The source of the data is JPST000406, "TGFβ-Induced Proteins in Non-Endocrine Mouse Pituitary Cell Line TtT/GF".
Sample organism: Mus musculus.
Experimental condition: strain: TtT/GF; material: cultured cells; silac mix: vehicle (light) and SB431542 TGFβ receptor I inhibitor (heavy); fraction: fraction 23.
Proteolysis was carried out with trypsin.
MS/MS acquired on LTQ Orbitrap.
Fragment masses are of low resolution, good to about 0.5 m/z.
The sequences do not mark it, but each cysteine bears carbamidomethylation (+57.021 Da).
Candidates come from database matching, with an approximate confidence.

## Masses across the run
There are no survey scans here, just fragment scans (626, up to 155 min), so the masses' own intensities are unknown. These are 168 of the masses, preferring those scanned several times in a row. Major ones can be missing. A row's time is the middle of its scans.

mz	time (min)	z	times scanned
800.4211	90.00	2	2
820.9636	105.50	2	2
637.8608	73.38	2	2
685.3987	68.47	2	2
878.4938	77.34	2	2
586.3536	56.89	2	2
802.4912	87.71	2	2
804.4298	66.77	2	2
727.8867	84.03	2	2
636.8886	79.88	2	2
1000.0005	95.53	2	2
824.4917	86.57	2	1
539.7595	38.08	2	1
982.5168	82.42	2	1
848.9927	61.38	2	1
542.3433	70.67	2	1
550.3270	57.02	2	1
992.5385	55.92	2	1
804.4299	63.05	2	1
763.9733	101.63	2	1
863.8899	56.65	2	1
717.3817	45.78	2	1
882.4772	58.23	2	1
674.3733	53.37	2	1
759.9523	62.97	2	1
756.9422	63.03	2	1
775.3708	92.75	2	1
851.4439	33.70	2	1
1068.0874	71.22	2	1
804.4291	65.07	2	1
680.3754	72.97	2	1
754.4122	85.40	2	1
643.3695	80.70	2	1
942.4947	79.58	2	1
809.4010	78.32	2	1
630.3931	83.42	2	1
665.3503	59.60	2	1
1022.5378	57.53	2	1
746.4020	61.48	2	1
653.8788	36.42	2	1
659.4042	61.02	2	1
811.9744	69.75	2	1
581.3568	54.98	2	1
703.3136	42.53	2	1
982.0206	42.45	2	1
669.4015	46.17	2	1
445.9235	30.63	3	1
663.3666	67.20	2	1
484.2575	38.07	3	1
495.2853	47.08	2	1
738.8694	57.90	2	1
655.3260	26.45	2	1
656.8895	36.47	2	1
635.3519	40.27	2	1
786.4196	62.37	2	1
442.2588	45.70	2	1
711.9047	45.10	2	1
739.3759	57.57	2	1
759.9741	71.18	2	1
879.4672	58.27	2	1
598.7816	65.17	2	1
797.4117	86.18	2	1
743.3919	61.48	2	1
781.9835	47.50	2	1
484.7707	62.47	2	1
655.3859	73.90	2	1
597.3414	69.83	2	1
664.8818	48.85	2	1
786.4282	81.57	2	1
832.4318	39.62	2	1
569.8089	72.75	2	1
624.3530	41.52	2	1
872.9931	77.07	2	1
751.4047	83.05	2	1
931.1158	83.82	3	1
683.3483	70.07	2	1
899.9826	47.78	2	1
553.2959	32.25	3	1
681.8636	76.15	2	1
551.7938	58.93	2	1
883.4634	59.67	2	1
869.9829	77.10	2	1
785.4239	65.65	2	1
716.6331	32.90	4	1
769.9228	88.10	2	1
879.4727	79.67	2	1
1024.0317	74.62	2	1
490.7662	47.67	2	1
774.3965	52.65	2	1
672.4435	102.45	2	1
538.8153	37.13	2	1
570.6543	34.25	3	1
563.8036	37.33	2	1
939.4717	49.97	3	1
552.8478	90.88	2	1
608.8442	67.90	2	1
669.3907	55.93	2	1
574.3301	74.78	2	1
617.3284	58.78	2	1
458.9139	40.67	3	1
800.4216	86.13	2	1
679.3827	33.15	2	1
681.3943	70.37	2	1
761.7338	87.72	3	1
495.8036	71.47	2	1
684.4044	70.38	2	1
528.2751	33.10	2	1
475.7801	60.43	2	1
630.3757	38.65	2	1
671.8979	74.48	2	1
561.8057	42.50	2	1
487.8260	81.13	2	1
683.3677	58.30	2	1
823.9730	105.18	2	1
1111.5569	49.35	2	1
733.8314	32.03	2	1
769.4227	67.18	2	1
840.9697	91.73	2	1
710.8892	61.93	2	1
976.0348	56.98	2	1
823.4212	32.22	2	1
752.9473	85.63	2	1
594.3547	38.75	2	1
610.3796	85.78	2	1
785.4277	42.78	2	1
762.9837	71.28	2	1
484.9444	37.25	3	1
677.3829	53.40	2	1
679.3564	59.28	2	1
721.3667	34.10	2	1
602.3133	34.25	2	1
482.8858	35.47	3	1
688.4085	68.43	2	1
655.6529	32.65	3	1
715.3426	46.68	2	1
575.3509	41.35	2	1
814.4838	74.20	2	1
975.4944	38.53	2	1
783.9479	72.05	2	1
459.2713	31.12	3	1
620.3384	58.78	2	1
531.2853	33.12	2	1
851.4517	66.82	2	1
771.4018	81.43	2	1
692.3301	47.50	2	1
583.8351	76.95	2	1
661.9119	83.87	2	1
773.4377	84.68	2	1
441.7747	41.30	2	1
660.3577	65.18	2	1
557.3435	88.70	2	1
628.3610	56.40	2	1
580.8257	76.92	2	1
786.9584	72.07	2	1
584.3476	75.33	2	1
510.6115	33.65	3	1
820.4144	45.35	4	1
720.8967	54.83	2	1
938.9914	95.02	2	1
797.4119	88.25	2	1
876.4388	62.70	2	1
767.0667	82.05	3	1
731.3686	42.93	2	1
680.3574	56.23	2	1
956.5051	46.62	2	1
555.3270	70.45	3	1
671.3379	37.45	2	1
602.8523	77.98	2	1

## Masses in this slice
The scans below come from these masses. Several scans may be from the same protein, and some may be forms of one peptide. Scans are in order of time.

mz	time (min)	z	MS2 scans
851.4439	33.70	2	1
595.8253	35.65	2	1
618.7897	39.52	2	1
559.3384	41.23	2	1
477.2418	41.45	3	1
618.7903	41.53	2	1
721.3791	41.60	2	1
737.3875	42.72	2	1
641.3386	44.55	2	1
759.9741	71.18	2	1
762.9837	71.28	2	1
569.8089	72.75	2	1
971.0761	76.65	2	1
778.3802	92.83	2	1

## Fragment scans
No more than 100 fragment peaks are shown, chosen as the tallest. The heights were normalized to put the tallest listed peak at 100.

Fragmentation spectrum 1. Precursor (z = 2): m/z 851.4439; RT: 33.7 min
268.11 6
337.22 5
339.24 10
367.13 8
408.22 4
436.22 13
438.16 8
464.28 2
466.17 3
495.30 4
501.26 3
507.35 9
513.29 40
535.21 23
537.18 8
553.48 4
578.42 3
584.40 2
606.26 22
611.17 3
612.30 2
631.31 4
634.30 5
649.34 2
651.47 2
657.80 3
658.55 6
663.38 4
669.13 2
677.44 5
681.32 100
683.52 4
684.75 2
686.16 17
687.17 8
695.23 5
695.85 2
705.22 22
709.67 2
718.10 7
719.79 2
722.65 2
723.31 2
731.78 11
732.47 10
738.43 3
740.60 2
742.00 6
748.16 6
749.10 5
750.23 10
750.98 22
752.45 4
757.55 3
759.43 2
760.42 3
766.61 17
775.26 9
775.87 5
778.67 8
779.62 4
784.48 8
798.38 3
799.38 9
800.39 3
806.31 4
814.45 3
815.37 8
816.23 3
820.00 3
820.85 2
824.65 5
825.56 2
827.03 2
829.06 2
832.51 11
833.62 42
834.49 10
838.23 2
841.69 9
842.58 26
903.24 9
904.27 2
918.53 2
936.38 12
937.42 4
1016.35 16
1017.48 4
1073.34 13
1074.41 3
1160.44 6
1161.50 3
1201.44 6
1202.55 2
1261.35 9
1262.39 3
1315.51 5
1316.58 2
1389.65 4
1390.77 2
Peak labels:
y4 501.26
y6 686.16
y7 799.38
y8 936.38
y10 1160.44
y11 1261.35
y13 1389.65
b9 903.24
b10 1016.35
b12 1201.44
b14++ 731.78
b15++ 775.26
y6-NH3 669.13
y14-H2O++ 750.23
b8-H2O 748.16
y9++ or b11++ 537.18
y9 or b11 1073.34
precursor-H2O++ 842.58
y6 isotope 687.17
y7 isotope 800.39
b9 isotope 904.27
y8 isotope 937.42
b10 isotope 1017.48
y10 isotope 1161.50
b12 isotope 1202.55
y11 isotope 1262.39
y13 isotope 1390.77
Sequences that fit:
  AIQGATSHHLGQNFSK(+6.02) - 0.99

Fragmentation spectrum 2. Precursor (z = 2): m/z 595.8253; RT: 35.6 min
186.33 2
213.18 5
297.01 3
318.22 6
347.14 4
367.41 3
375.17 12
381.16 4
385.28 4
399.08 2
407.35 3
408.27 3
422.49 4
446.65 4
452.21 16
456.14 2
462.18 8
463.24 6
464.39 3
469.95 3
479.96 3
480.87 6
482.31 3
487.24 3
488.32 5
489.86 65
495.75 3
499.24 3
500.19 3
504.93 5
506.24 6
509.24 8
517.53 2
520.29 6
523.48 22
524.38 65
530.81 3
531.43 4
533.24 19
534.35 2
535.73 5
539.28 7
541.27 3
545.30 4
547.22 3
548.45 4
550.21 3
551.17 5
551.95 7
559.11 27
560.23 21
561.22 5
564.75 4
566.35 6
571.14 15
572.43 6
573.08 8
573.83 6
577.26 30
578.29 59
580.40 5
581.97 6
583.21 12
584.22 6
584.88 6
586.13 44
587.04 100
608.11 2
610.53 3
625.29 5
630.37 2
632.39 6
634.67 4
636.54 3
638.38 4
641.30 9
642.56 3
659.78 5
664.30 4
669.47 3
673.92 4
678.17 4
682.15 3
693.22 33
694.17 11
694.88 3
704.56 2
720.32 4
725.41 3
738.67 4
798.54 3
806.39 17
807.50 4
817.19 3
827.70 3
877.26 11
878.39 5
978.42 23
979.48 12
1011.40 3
Peak labels:
y2 318.22
y3 375.17
y4 462.18
y5 533.24
y6 693.22
y7 806.39
y8 877.26
y9 978.42
y9++ 489.86
b2 213.18
b4 385.28
b6-NH3 641.30
precursor-H2O++ 587.04
y5 isotope 534.35
y6 isotope 694.17
y7 isotope 807.50
y8 isotope 878.39
y9 isotope 979.48
Sequences that fit:
  LVTALCASGHR(+6.02) - 0.99

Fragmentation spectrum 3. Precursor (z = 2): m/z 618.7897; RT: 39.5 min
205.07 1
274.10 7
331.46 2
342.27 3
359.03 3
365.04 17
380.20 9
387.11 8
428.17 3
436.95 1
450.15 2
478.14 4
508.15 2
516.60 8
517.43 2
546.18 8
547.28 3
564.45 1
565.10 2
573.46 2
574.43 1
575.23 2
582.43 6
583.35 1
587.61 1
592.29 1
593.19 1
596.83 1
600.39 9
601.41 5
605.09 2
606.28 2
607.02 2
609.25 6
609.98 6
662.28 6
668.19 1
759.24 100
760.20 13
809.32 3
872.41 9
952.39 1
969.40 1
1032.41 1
Peak labels:
y3 428.17
y5 662.28
y6 759.24
y6++ 380.20
y7 872.41
b3 365.04
b4 478.14
b5 575.23
b7 809.32
b8 969.40
a4 450.15
precursor-H2O++ 609.98
y6 isotope 760.20
Sequences that fit:
  GFCLPPHCSR(+6.02) - 0.99

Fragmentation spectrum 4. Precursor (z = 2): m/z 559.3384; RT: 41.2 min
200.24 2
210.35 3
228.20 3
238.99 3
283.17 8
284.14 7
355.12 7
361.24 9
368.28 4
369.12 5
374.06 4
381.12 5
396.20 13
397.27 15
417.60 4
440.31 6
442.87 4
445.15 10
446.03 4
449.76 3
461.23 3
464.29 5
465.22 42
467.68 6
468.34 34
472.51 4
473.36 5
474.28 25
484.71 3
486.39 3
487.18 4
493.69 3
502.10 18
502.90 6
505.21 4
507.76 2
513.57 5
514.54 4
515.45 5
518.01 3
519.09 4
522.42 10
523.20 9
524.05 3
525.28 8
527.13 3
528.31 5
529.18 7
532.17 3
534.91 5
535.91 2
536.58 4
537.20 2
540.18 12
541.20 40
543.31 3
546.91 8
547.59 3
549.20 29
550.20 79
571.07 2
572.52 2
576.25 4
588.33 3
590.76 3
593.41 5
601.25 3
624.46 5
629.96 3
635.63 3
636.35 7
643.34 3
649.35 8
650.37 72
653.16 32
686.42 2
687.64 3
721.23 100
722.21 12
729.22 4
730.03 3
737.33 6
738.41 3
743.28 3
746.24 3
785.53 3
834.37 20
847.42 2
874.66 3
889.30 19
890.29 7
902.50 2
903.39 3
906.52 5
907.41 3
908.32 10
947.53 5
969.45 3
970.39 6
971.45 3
Peak labels:
y4 368.28
y5 465.22
y7 650.37
y8 721.23
y8++ 361.24
y9 834.37
y10++ 474.28
b4 397.27
b5 468.34
b6 525.28
b7 653.16
b10 908.32
b7-NH3 636.35
a5 440.31
precursor-H2O++ 550.20
y8 isotope 722.21
Sequences that fit:
  AVLIAGQPGTGK(+6.02) - 0.99

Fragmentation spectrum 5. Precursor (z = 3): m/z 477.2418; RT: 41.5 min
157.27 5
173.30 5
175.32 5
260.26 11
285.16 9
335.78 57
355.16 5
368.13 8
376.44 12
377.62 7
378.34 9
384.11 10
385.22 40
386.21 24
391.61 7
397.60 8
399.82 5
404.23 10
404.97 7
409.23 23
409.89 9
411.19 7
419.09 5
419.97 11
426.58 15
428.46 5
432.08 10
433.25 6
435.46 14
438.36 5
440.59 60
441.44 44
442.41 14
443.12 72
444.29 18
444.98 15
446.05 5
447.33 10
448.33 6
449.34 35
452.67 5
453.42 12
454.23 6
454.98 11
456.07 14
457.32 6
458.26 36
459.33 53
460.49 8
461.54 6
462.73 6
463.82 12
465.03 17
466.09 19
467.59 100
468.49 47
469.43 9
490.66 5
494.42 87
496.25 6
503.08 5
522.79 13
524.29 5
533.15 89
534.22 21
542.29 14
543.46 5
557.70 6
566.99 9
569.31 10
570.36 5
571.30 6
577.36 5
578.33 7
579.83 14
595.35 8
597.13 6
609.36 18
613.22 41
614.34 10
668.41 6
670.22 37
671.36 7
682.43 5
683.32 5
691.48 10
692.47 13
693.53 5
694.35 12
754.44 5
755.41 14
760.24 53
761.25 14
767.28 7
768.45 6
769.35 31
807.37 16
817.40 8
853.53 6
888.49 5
Peak labels:
y4 533.15
y5 670.22
y5++ 335.78
y6 817.40
y6++ 409.23
y7 888.49
y7++ 444.98
y8++ 494.42
b4 443.12
b5 542.29
b6 613.22
b7 760.24
b8++ 449.34
b9++ 522.79
b10++ 579.83
b4 isotope 444.29
y4 isotope 534.22
b5 isotope 543.46
b6 isotope 614.34
y5 isotope 671.36
b7 isotope 761.25
Sequences that fit:
  RGNDVAFHFNPR - 0.99

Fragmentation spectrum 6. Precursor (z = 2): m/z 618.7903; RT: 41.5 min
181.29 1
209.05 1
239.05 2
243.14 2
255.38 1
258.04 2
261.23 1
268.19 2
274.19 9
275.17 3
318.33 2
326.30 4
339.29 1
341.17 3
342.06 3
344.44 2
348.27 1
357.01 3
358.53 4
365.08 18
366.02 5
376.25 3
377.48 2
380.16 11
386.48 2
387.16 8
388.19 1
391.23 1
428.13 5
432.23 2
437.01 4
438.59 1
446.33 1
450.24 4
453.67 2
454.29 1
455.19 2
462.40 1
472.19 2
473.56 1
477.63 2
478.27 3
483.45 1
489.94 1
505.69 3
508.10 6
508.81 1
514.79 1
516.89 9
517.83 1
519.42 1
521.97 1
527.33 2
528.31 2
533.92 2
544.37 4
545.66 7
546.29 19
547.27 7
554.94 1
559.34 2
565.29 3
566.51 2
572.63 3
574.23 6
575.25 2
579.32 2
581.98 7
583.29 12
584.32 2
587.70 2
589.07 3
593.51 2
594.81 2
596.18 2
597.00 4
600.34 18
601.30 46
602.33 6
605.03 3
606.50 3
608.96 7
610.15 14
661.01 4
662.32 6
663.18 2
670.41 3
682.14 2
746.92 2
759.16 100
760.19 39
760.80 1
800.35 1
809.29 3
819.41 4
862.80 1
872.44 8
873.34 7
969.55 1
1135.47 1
The same precursor as scan 3, but 2 min later. Recurring here: that scan's b3, b4, b7, y3, y5, y6, y6++ and y7.
Peak labels:
y3 428.13
y4 565.29
y5 662.32
y6 759.16
y6++ 380.16
y7 872.44
y8++ 516.89
b3 365.08
b4 478.27
b7 809.29
a4 450.24
b3 isotope 366.02
y5 isotope 663.18
y6 isotope 760.19
Sequences that fit:
  GFCLPPHCSR(+6.02) - 0.99

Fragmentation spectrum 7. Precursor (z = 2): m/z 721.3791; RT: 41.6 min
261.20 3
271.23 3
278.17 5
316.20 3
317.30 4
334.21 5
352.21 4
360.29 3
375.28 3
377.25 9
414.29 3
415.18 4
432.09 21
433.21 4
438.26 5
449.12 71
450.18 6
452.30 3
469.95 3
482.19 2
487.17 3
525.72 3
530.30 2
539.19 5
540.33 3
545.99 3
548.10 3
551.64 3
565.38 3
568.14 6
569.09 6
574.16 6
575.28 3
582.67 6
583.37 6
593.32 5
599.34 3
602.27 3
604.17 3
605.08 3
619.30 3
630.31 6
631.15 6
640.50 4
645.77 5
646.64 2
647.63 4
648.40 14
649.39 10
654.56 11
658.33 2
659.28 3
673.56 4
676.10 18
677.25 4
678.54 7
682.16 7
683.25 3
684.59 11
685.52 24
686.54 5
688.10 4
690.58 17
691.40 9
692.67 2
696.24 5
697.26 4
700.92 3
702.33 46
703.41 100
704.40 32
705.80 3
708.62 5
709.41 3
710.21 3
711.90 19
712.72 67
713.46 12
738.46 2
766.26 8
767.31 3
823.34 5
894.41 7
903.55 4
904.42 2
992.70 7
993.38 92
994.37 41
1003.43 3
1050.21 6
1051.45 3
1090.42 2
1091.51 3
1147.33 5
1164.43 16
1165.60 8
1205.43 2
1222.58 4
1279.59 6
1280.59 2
Peak labels:
y2 278.17
y4 539.19
y5 676.10
y6 823.34
y7 894.41
y8 993.38
y10 1222.58
y11 1279.59
b3 334.21
b4 449.12
b5 548.10
b6 619.30
b7 766.26
b10 1164.43
y9-H2O 1090.42
y10-NH3 1205.43
b4-NH3 432.09
b6-NH3 602.27
precursor-H2O++ 712.72
b4-NH3 isotope 433.21
b4 isotope 450.18
y4 isotope 540.33
y5 isotope 677.25
b7 isotope 767.31
y8 isotope 994.37
b10 isotope 1165.60
y11 isotope 1280.59
Sequences that fit:
  R(+6.02)GNDVAFHFNPR(+6.02) - 0.99

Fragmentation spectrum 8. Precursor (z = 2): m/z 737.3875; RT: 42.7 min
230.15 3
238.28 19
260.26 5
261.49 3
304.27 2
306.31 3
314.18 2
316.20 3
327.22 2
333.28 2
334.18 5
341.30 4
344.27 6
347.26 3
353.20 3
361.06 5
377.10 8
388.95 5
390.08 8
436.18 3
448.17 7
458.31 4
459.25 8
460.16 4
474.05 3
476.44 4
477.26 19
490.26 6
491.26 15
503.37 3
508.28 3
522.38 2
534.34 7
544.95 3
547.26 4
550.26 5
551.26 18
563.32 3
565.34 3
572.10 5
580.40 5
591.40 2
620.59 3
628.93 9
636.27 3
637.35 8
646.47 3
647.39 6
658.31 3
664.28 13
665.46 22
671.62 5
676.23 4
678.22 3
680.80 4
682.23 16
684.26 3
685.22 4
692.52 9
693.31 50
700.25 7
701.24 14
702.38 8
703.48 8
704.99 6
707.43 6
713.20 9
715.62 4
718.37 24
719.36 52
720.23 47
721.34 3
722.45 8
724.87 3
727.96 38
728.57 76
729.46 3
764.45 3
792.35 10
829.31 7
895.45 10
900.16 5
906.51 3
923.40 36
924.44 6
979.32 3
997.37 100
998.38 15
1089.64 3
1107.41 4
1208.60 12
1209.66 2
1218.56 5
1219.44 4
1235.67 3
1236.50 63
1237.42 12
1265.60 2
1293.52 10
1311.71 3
Peak labels:
y5 551.26
y6 682.23
y7 829.31
y9 997.37
b4 477.26
b7 792.35
b8 923.40
b10 1107.41
b11 1236.50
b12 1293.52
y4-H2O 436.18
y6-H2O 664.28
y9-H2O 979.32
b4-H2O 459.25
b11-H2O 1218.56
a8 895.45
a12 1265.60
precursor-H2O++ 728.57
b8 isotope 924.44
y9 isotope 998.38
b11 isotope 1237.42
Sequences that fit:
  LSNR(+6.02)PAFMPSEGR(+6.02) - 0.99

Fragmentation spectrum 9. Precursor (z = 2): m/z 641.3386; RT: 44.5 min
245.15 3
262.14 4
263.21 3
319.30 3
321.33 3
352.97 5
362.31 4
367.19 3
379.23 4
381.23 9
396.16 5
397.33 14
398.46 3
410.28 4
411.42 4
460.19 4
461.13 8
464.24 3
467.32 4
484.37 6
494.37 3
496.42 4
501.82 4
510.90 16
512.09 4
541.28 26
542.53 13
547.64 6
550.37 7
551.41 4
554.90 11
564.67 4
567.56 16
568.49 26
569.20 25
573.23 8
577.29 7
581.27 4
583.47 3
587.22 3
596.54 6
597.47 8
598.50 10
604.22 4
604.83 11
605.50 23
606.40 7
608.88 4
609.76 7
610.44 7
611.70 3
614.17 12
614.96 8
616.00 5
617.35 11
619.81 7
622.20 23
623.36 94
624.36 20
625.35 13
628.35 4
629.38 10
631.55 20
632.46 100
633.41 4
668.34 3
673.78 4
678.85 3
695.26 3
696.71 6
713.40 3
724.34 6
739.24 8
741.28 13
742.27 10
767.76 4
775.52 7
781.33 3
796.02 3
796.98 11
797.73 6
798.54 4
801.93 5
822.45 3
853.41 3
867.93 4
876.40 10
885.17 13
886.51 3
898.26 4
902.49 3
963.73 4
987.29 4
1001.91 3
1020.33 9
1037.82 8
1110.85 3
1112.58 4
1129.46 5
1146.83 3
Peak labels:
y3 397.33
y5 541.28
y8 876.40
y10++ 510.90
b2 262.14
b7 741.28
b11 1129.46
y6-H2O 622.20
y6-NH3 623.36
b7-NH3 724.34
b8-NH3 781.33
precursor-H2O++ 632.46
y3 isotope 398.46
y6-NH3 isotope 624.36
Sequences that fit:
  FNGSHVVGSPFK(+6.02) - 0.99

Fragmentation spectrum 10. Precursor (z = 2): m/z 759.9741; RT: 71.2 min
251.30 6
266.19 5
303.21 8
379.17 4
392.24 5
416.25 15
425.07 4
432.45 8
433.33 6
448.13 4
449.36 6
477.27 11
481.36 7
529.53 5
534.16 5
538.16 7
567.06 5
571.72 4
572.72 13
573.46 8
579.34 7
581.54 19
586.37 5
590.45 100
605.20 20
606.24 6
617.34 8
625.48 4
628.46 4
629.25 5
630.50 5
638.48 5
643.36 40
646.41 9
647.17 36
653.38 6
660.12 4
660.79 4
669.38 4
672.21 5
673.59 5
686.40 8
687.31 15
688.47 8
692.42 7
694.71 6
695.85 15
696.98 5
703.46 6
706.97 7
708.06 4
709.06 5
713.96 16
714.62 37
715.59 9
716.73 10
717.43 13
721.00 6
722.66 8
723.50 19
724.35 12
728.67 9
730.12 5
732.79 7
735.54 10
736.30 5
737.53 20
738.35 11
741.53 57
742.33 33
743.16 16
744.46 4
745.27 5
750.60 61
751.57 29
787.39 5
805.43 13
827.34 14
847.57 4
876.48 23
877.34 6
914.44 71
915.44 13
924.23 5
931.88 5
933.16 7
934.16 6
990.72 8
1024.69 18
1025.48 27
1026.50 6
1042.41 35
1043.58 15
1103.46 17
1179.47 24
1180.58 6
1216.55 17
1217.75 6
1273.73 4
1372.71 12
Peak labels:
y3 303.21
y4 416.25
y6 586.37
y7 643.36
y8 714.62
y9 827.34
y10 914.44
y11 1042.41
y12 1179.47
y12++ 590.45
y13++ 647.17
b4 477.27
b5 605.20
b6 692.42
b7 805.43
b8 876.48
b11 1103.46
b12 1216.55
b13 1273.73
b14 1372.71
y11-NH3 1025.48
b7-H2O 787.39
precursor-H2O++ 750.60
b5 isotope 606.24
y8 isotope 715.59
b8 isotope 877.34
y11-NH3 isotope 1026.50
y11 isotope 1043.58
y12 isotope 1180.58
Sequences that fit:
  LLIHQSLAGGIIGVK - 0.99

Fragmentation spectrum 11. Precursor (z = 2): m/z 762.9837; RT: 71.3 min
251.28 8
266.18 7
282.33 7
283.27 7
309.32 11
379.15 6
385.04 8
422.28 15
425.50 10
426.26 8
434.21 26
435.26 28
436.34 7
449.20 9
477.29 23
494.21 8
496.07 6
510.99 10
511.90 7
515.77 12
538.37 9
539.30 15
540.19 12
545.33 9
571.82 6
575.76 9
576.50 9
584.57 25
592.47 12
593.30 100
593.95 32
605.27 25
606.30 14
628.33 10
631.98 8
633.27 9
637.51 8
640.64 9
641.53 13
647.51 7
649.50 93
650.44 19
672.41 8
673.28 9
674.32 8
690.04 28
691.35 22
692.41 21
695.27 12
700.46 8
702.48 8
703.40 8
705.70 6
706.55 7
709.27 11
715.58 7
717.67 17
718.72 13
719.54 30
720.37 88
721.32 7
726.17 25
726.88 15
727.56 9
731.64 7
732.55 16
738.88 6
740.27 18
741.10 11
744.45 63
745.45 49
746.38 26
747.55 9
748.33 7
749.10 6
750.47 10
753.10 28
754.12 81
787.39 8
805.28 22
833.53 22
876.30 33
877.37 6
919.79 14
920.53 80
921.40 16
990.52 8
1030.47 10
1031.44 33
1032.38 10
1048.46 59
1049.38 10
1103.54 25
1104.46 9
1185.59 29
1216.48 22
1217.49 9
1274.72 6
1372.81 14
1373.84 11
Compared with scan 10, the neutral mass is about 6.02 Da heavier. Shared peaks include that scan's b4, b5, b7, b8, b11, b12 and b14. Shifted by that mass: scan 10's y3 to 309.32, y4 to 422.28, y6 to 592.47, y7 to 649.50, y8 to 720.37.
Peak labels:
y3 309.32
y4 422.28
y6 592.47
y7 649.50
y8 720.37
y9 833.53
y10 920.53
y11 1048.46
y12 1185.59
y12++ 593.30
y14++ 706.55
b4 477.29
b5 605.27
b7 805.28
b8 876.30
b10 990.52
b11 1103.54
b12 1216.48
b14 1372.81
y8-NH3 703.40
b7-H2O 787.39
a4 449.20
precursor-H2O++ 754.12
y7 isotope 650.44
y8 isotope 721.32
b8 isotope 877.37
y10 isotope 921.40
y11 isotope 1049.38
b11 isotope 1104.46
b12 isotope 1217.49
b14 isotope 1373.84
Sequences that fit:
  LLIHQSLAGGIIGVK(+6.02) - 0.99

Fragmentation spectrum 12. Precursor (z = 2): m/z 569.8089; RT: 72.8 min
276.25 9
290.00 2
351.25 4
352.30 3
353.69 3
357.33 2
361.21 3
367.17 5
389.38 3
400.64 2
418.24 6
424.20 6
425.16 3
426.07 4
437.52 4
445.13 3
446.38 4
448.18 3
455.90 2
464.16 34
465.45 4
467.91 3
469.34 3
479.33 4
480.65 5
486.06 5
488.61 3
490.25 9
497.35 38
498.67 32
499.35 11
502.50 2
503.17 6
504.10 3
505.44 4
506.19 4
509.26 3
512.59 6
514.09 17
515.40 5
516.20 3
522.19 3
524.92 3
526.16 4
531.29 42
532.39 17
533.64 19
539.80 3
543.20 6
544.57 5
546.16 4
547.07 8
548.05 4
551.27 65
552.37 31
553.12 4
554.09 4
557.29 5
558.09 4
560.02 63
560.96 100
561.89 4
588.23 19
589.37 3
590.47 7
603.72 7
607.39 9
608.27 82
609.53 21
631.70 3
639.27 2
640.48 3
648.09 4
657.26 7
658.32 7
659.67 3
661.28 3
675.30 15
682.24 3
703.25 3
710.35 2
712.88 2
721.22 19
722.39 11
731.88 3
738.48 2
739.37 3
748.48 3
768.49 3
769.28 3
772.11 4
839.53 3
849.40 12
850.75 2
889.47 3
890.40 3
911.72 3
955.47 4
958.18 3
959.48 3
Peak labels:
y2 367.17
y3 464.16
y4 551.27
y5 608.27
y6 721.22
y7 849.40
y8++ 498.67
b3 290.00
b4 418.24
b5 531.29
b6 588.23
b7 675.30
b7-H2O 657.26
precursor-H2O++ 560.96
b5 isotope 532.39
y4 isotope 552.37
b6 isotope 589.37
y6 isotope 722.39
Sequences that fit:
  AAFQLGSPWR(+6.02) - 0.99

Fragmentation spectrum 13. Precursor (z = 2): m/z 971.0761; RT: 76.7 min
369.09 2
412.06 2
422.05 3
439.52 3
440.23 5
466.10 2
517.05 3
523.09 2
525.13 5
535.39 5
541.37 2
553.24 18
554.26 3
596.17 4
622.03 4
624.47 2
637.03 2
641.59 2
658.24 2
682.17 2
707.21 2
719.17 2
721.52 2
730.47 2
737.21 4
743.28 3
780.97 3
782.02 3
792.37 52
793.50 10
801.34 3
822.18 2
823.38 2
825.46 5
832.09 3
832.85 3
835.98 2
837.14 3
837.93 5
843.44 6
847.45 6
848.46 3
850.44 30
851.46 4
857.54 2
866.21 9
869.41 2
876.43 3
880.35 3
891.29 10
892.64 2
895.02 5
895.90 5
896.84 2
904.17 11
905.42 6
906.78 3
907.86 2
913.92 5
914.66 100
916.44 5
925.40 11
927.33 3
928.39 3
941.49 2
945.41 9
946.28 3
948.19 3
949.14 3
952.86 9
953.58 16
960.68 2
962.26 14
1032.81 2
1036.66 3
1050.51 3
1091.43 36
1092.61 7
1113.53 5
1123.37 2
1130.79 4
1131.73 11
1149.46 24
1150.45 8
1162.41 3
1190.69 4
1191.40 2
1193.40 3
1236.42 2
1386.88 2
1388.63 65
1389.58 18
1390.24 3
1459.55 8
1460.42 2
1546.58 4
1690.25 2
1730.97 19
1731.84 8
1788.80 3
Peak labels:
y4 466.10
y8 792.37
y9 891.29
y11 1091.43
y12 1190.69
y14 1388.63
y18 1730.97
y18++ 866.21
y19++ 914.66
b6 553.24
b9 850.44
b11 1050.51
b12 1149.46
b19 1788.80
b10-H2O 945.41
a6 525.13
b6 isotope 554.26
y8 isotope 793.50
b9 isotope 851.46
b10-H2O isotope 946.28
y11 isotope 1092.61
b12 isotope 1150.45
y14 isotope 1389.58
y18 isotope 1731.84
Sequences that fit:
  IPPSSAPTVLSVPAGTTIVK(+6.02) - 0.99

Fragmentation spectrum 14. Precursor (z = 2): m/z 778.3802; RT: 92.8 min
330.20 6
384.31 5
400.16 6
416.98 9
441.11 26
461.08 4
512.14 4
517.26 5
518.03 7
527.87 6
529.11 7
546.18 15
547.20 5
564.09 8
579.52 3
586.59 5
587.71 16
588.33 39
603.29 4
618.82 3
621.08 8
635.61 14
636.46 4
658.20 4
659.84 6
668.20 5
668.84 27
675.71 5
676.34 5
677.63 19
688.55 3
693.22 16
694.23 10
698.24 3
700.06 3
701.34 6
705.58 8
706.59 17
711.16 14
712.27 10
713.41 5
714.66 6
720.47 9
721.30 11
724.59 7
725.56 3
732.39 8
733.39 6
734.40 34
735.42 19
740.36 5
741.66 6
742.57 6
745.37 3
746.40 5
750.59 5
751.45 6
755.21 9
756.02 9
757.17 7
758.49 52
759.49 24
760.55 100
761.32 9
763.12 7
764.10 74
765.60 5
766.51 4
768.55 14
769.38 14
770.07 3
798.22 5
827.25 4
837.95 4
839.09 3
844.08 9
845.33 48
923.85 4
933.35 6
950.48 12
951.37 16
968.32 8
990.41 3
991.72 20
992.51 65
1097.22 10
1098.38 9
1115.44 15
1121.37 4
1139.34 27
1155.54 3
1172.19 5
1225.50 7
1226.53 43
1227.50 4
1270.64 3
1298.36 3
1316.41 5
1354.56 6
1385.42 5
Peak labels:
y4 384.31
y5 441.11
y6 588.33
y7 701.34
y8 758.49
y9 845.33
y10 992.51
y11 1139.34
y12 1226.53
y13 1354.56
y13++ 677.63
y14++ 721.30
b3 330.20
b4 416.98
b5 564.09
b6 711.16
b7 798.22
b9 968.32
b10 1115.44
b13 1316.41
y8-H2O 740.36
b4-NH3 400.16
b5-H2O 546.18
b6-H2O 693.22
b9-H2O 950.48
b9-NH3 951.37
b11-NH3 1155.54
y8 isotope 759.49
y12 isotope 1227.50
Sequences that fit:
  NSQSFFSGLFGGSSK(+6.02) - 0.99

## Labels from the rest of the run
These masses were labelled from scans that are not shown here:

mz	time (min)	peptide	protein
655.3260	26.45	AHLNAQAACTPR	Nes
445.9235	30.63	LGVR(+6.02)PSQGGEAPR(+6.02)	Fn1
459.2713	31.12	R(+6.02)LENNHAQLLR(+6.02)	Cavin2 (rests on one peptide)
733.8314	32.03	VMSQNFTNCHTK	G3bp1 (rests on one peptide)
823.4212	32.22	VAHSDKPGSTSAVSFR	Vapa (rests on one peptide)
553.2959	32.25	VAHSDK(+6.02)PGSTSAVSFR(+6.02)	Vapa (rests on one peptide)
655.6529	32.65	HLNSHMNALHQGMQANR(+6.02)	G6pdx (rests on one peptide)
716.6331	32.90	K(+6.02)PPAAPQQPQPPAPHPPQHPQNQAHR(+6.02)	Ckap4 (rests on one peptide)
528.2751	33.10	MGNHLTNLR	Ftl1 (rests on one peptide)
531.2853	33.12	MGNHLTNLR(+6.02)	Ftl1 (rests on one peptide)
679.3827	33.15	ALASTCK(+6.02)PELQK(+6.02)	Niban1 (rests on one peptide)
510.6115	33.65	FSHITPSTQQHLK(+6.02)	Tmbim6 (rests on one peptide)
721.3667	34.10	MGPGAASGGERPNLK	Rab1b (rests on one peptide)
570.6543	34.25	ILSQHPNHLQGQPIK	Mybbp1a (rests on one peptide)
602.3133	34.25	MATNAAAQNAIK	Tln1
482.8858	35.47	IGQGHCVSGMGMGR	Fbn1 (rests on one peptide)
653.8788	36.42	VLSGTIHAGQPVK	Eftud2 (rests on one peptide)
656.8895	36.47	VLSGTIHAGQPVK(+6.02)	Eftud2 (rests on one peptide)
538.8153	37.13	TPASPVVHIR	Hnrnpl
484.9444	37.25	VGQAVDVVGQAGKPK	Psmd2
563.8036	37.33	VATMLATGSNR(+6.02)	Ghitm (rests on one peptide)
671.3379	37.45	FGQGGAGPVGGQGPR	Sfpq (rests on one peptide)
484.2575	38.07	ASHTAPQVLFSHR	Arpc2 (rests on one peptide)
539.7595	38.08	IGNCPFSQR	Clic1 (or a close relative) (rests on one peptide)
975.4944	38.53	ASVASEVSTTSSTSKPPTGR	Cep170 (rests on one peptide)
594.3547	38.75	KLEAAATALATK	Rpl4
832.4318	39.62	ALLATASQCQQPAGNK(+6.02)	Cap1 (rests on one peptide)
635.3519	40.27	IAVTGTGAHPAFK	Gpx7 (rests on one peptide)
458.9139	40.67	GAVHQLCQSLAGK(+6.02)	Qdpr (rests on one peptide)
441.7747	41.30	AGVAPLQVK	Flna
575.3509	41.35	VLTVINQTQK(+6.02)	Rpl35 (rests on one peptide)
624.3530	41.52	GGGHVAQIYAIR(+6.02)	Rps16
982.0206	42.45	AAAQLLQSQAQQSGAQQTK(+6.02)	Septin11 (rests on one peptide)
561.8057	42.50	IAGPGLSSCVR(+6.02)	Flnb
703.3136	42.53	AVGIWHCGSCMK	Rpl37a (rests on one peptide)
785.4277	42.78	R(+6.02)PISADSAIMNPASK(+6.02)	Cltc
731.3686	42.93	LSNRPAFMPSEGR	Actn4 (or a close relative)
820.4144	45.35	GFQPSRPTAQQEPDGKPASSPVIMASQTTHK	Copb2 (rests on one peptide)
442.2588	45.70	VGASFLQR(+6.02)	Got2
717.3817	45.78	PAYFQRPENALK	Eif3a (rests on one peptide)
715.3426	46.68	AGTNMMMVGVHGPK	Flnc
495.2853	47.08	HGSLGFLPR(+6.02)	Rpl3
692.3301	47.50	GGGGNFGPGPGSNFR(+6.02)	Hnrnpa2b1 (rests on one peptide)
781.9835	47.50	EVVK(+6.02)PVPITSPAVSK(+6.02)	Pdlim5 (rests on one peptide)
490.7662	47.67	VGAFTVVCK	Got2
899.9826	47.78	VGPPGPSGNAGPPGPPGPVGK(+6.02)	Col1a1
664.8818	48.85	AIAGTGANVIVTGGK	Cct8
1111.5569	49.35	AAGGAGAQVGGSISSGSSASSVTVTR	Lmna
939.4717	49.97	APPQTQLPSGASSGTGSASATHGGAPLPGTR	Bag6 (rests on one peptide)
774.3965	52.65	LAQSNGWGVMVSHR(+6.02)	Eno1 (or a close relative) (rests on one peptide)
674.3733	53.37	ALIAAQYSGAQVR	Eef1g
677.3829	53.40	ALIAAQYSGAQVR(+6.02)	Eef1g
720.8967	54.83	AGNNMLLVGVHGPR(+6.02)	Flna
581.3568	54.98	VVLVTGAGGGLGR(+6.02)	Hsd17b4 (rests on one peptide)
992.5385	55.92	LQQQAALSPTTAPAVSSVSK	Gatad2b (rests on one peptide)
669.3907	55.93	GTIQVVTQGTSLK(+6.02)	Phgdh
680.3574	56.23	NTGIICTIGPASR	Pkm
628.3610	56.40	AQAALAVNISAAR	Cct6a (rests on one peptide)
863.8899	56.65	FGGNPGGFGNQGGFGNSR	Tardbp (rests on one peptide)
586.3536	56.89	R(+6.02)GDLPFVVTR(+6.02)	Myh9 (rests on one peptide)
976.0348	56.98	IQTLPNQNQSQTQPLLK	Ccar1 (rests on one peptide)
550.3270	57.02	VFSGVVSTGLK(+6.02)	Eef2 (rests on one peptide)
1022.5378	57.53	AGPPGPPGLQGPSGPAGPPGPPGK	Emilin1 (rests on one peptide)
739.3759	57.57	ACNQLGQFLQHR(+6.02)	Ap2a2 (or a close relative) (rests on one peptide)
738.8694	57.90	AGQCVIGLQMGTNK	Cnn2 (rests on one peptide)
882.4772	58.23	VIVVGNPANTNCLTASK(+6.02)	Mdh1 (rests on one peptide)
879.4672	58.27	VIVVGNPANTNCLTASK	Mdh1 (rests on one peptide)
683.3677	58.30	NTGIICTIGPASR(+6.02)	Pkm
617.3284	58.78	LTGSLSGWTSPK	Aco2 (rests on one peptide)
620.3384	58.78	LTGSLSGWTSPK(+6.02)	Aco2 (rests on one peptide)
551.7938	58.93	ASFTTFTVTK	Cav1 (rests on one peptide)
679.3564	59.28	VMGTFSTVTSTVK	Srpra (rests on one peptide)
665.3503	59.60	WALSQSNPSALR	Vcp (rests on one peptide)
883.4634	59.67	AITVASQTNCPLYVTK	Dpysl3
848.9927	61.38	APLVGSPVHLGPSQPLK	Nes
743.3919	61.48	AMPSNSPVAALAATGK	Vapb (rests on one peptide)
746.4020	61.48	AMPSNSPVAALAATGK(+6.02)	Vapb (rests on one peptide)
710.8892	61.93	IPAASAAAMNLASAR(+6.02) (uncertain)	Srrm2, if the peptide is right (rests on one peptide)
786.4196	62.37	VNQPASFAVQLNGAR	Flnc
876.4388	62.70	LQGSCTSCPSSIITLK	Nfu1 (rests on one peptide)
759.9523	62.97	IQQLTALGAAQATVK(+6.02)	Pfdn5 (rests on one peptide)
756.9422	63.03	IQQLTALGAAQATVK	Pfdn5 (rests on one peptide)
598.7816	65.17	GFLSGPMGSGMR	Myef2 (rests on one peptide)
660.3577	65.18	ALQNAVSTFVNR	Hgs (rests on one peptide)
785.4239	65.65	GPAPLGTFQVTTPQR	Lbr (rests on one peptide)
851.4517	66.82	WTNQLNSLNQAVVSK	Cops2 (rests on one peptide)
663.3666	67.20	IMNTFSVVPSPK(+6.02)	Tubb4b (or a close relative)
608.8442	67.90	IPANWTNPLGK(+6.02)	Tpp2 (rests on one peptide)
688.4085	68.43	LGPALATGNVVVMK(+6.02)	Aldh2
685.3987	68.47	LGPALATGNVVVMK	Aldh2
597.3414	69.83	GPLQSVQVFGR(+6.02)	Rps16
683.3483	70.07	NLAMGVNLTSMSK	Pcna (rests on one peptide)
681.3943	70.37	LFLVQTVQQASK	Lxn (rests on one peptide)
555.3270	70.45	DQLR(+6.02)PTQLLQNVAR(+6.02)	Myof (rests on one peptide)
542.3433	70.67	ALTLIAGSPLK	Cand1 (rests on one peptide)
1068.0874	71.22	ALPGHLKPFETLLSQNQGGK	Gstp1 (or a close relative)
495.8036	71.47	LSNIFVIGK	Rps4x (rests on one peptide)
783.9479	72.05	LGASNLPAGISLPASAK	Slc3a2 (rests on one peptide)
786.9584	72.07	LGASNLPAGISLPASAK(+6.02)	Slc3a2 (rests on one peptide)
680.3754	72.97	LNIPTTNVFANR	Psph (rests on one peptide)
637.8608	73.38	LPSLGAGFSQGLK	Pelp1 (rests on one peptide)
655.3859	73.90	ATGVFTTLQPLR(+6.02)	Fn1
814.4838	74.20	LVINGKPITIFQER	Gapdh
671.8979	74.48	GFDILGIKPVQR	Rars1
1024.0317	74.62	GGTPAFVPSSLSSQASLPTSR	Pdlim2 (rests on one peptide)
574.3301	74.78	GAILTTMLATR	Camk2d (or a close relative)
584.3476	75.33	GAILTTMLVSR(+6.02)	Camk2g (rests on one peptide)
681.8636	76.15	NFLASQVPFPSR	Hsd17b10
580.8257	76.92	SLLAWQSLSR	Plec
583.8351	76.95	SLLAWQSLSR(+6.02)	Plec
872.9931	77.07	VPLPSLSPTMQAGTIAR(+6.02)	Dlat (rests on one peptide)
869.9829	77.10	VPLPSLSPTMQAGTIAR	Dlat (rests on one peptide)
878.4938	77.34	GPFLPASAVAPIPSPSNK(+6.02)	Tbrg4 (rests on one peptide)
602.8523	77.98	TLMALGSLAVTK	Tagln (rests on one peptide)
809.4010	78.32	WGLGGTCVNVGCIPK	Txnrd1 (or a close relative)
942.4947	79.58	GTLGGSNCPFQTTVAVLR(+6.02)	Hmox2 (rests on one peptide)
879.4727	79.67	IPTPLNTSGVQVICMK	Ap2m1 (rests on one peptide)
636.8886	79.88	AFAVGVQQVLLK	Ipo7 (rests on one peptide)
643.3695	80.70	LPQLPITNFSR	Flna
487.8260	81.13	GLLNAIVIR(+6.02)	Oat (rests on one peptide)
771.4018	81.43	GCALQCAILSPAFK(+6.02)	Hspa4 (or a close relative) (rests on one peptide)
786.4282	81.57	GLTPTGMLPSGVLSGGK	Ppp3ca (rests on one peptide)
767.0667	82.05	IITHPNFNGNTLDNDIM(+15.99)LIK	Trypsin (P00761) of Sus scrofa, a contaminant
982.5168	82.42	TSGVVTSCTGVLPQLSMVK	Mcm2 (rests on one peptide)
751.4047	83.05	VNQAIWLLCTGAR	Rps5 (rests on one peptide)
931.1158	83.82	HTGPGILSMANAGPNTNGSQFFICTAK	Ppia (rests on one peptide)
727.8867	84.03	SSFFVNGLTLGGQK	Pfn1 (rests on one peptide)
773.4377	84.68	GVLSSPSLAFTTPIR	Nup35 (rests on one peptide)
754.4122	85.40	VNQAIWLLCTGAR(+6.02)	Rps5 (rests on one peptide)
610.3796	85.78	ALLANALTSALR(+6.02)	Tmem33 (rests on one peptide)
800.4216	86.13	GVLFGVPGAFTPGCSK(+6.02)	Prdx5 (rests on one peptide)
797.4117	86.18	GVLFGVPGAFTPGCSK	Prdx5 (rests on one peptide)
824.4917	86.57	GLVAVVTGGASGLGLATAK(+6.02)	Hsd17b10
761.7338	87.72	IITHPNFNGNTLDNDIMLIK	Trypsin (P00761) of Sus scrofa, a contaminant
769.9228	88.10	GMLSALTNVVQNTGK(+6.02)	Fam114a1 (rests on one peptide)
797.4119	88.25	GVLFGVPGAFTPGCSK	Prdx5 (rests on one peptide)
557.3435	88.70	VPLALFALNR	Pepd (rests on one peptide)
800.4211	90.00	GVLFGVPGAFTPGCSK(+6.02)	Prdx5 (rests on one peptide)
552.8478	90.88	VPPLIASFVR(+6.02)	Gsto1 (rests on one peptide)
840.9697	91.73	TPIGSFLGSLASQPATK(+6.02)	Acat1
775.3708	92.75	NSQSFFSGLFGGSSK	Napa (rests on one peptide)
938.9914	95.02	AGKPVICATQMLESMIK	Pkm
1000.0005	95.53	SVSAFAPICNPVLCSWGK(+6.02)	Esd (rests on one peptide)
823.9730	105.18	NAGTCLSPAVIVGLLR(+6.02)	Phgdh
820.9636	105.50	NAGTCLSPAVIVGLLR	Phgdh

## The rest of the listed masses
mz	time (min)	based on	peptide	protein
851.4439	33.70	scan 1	AIQGATSHHLGQNFSK(+6.02)	Eprs1
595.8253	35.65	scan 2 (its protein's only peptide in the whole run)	LVTALCASGHR(+6.02)	Dtymk (rests on one peptide)
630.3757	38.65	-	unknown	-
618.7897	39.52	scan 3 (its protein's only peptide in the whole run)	GFCLPPHCSR(+6.02)	Ckb (rests on one peptide)
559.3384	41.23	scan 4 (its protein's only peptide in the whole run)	AVLIAGQPGTGK(+6.02)	Ruvbl2 (rests on one peptide)
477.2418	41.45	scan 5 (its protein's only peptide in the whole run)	RGNDVAFHFNPR	Lgals3 (rests on one peptide)
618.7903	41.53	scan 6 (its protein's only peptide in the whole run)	GFCLPPHCSR(+6.02)	Ckb (rests on one peptide)
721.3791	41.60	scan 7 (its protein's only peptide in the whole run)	R(+6.02)GNDVAFHFNPR(+6.02)	Lgals3 (rests on one peptide)
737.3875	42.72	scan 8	LSNR(+6.02)PAFMPSEGR(+6.02)	Actn4 (or a close relative)
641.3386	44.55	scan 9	FNGSHVVGSPFK(+6.02)	Flnb
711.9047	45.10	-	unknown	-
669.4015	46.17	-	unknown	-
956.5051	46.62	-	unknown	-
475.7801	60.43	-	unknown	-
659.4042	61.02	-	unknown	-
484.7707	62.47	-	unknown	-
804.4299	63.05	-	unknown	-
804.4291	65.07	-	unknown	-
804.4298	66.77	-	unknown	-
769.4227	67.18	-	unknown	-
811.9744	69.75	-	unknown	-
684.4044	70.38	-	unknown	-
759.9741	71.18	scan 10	LLIHQSLAGGIIGVK	Hnrnpk
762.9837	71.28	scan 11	LLIHQSLAGGIIGVK(+6.02)	Hnrnpk
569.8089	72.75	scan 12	AAFQLGSPWR(+6.02)	Aldh2
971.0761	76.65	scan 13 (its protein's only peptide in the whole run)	IPPSSAPTVLSVPAGTTIVK(+6.02)	Hcfc1 (rests on one peptide)
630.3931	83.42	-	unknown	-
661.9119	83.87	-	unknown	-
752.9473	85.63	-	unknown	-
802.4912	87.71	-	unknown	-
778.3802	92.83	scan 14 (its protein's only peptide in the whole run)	NSQSFFSGLFGGSSK(+6.02)	Napa (rests on one peptide)
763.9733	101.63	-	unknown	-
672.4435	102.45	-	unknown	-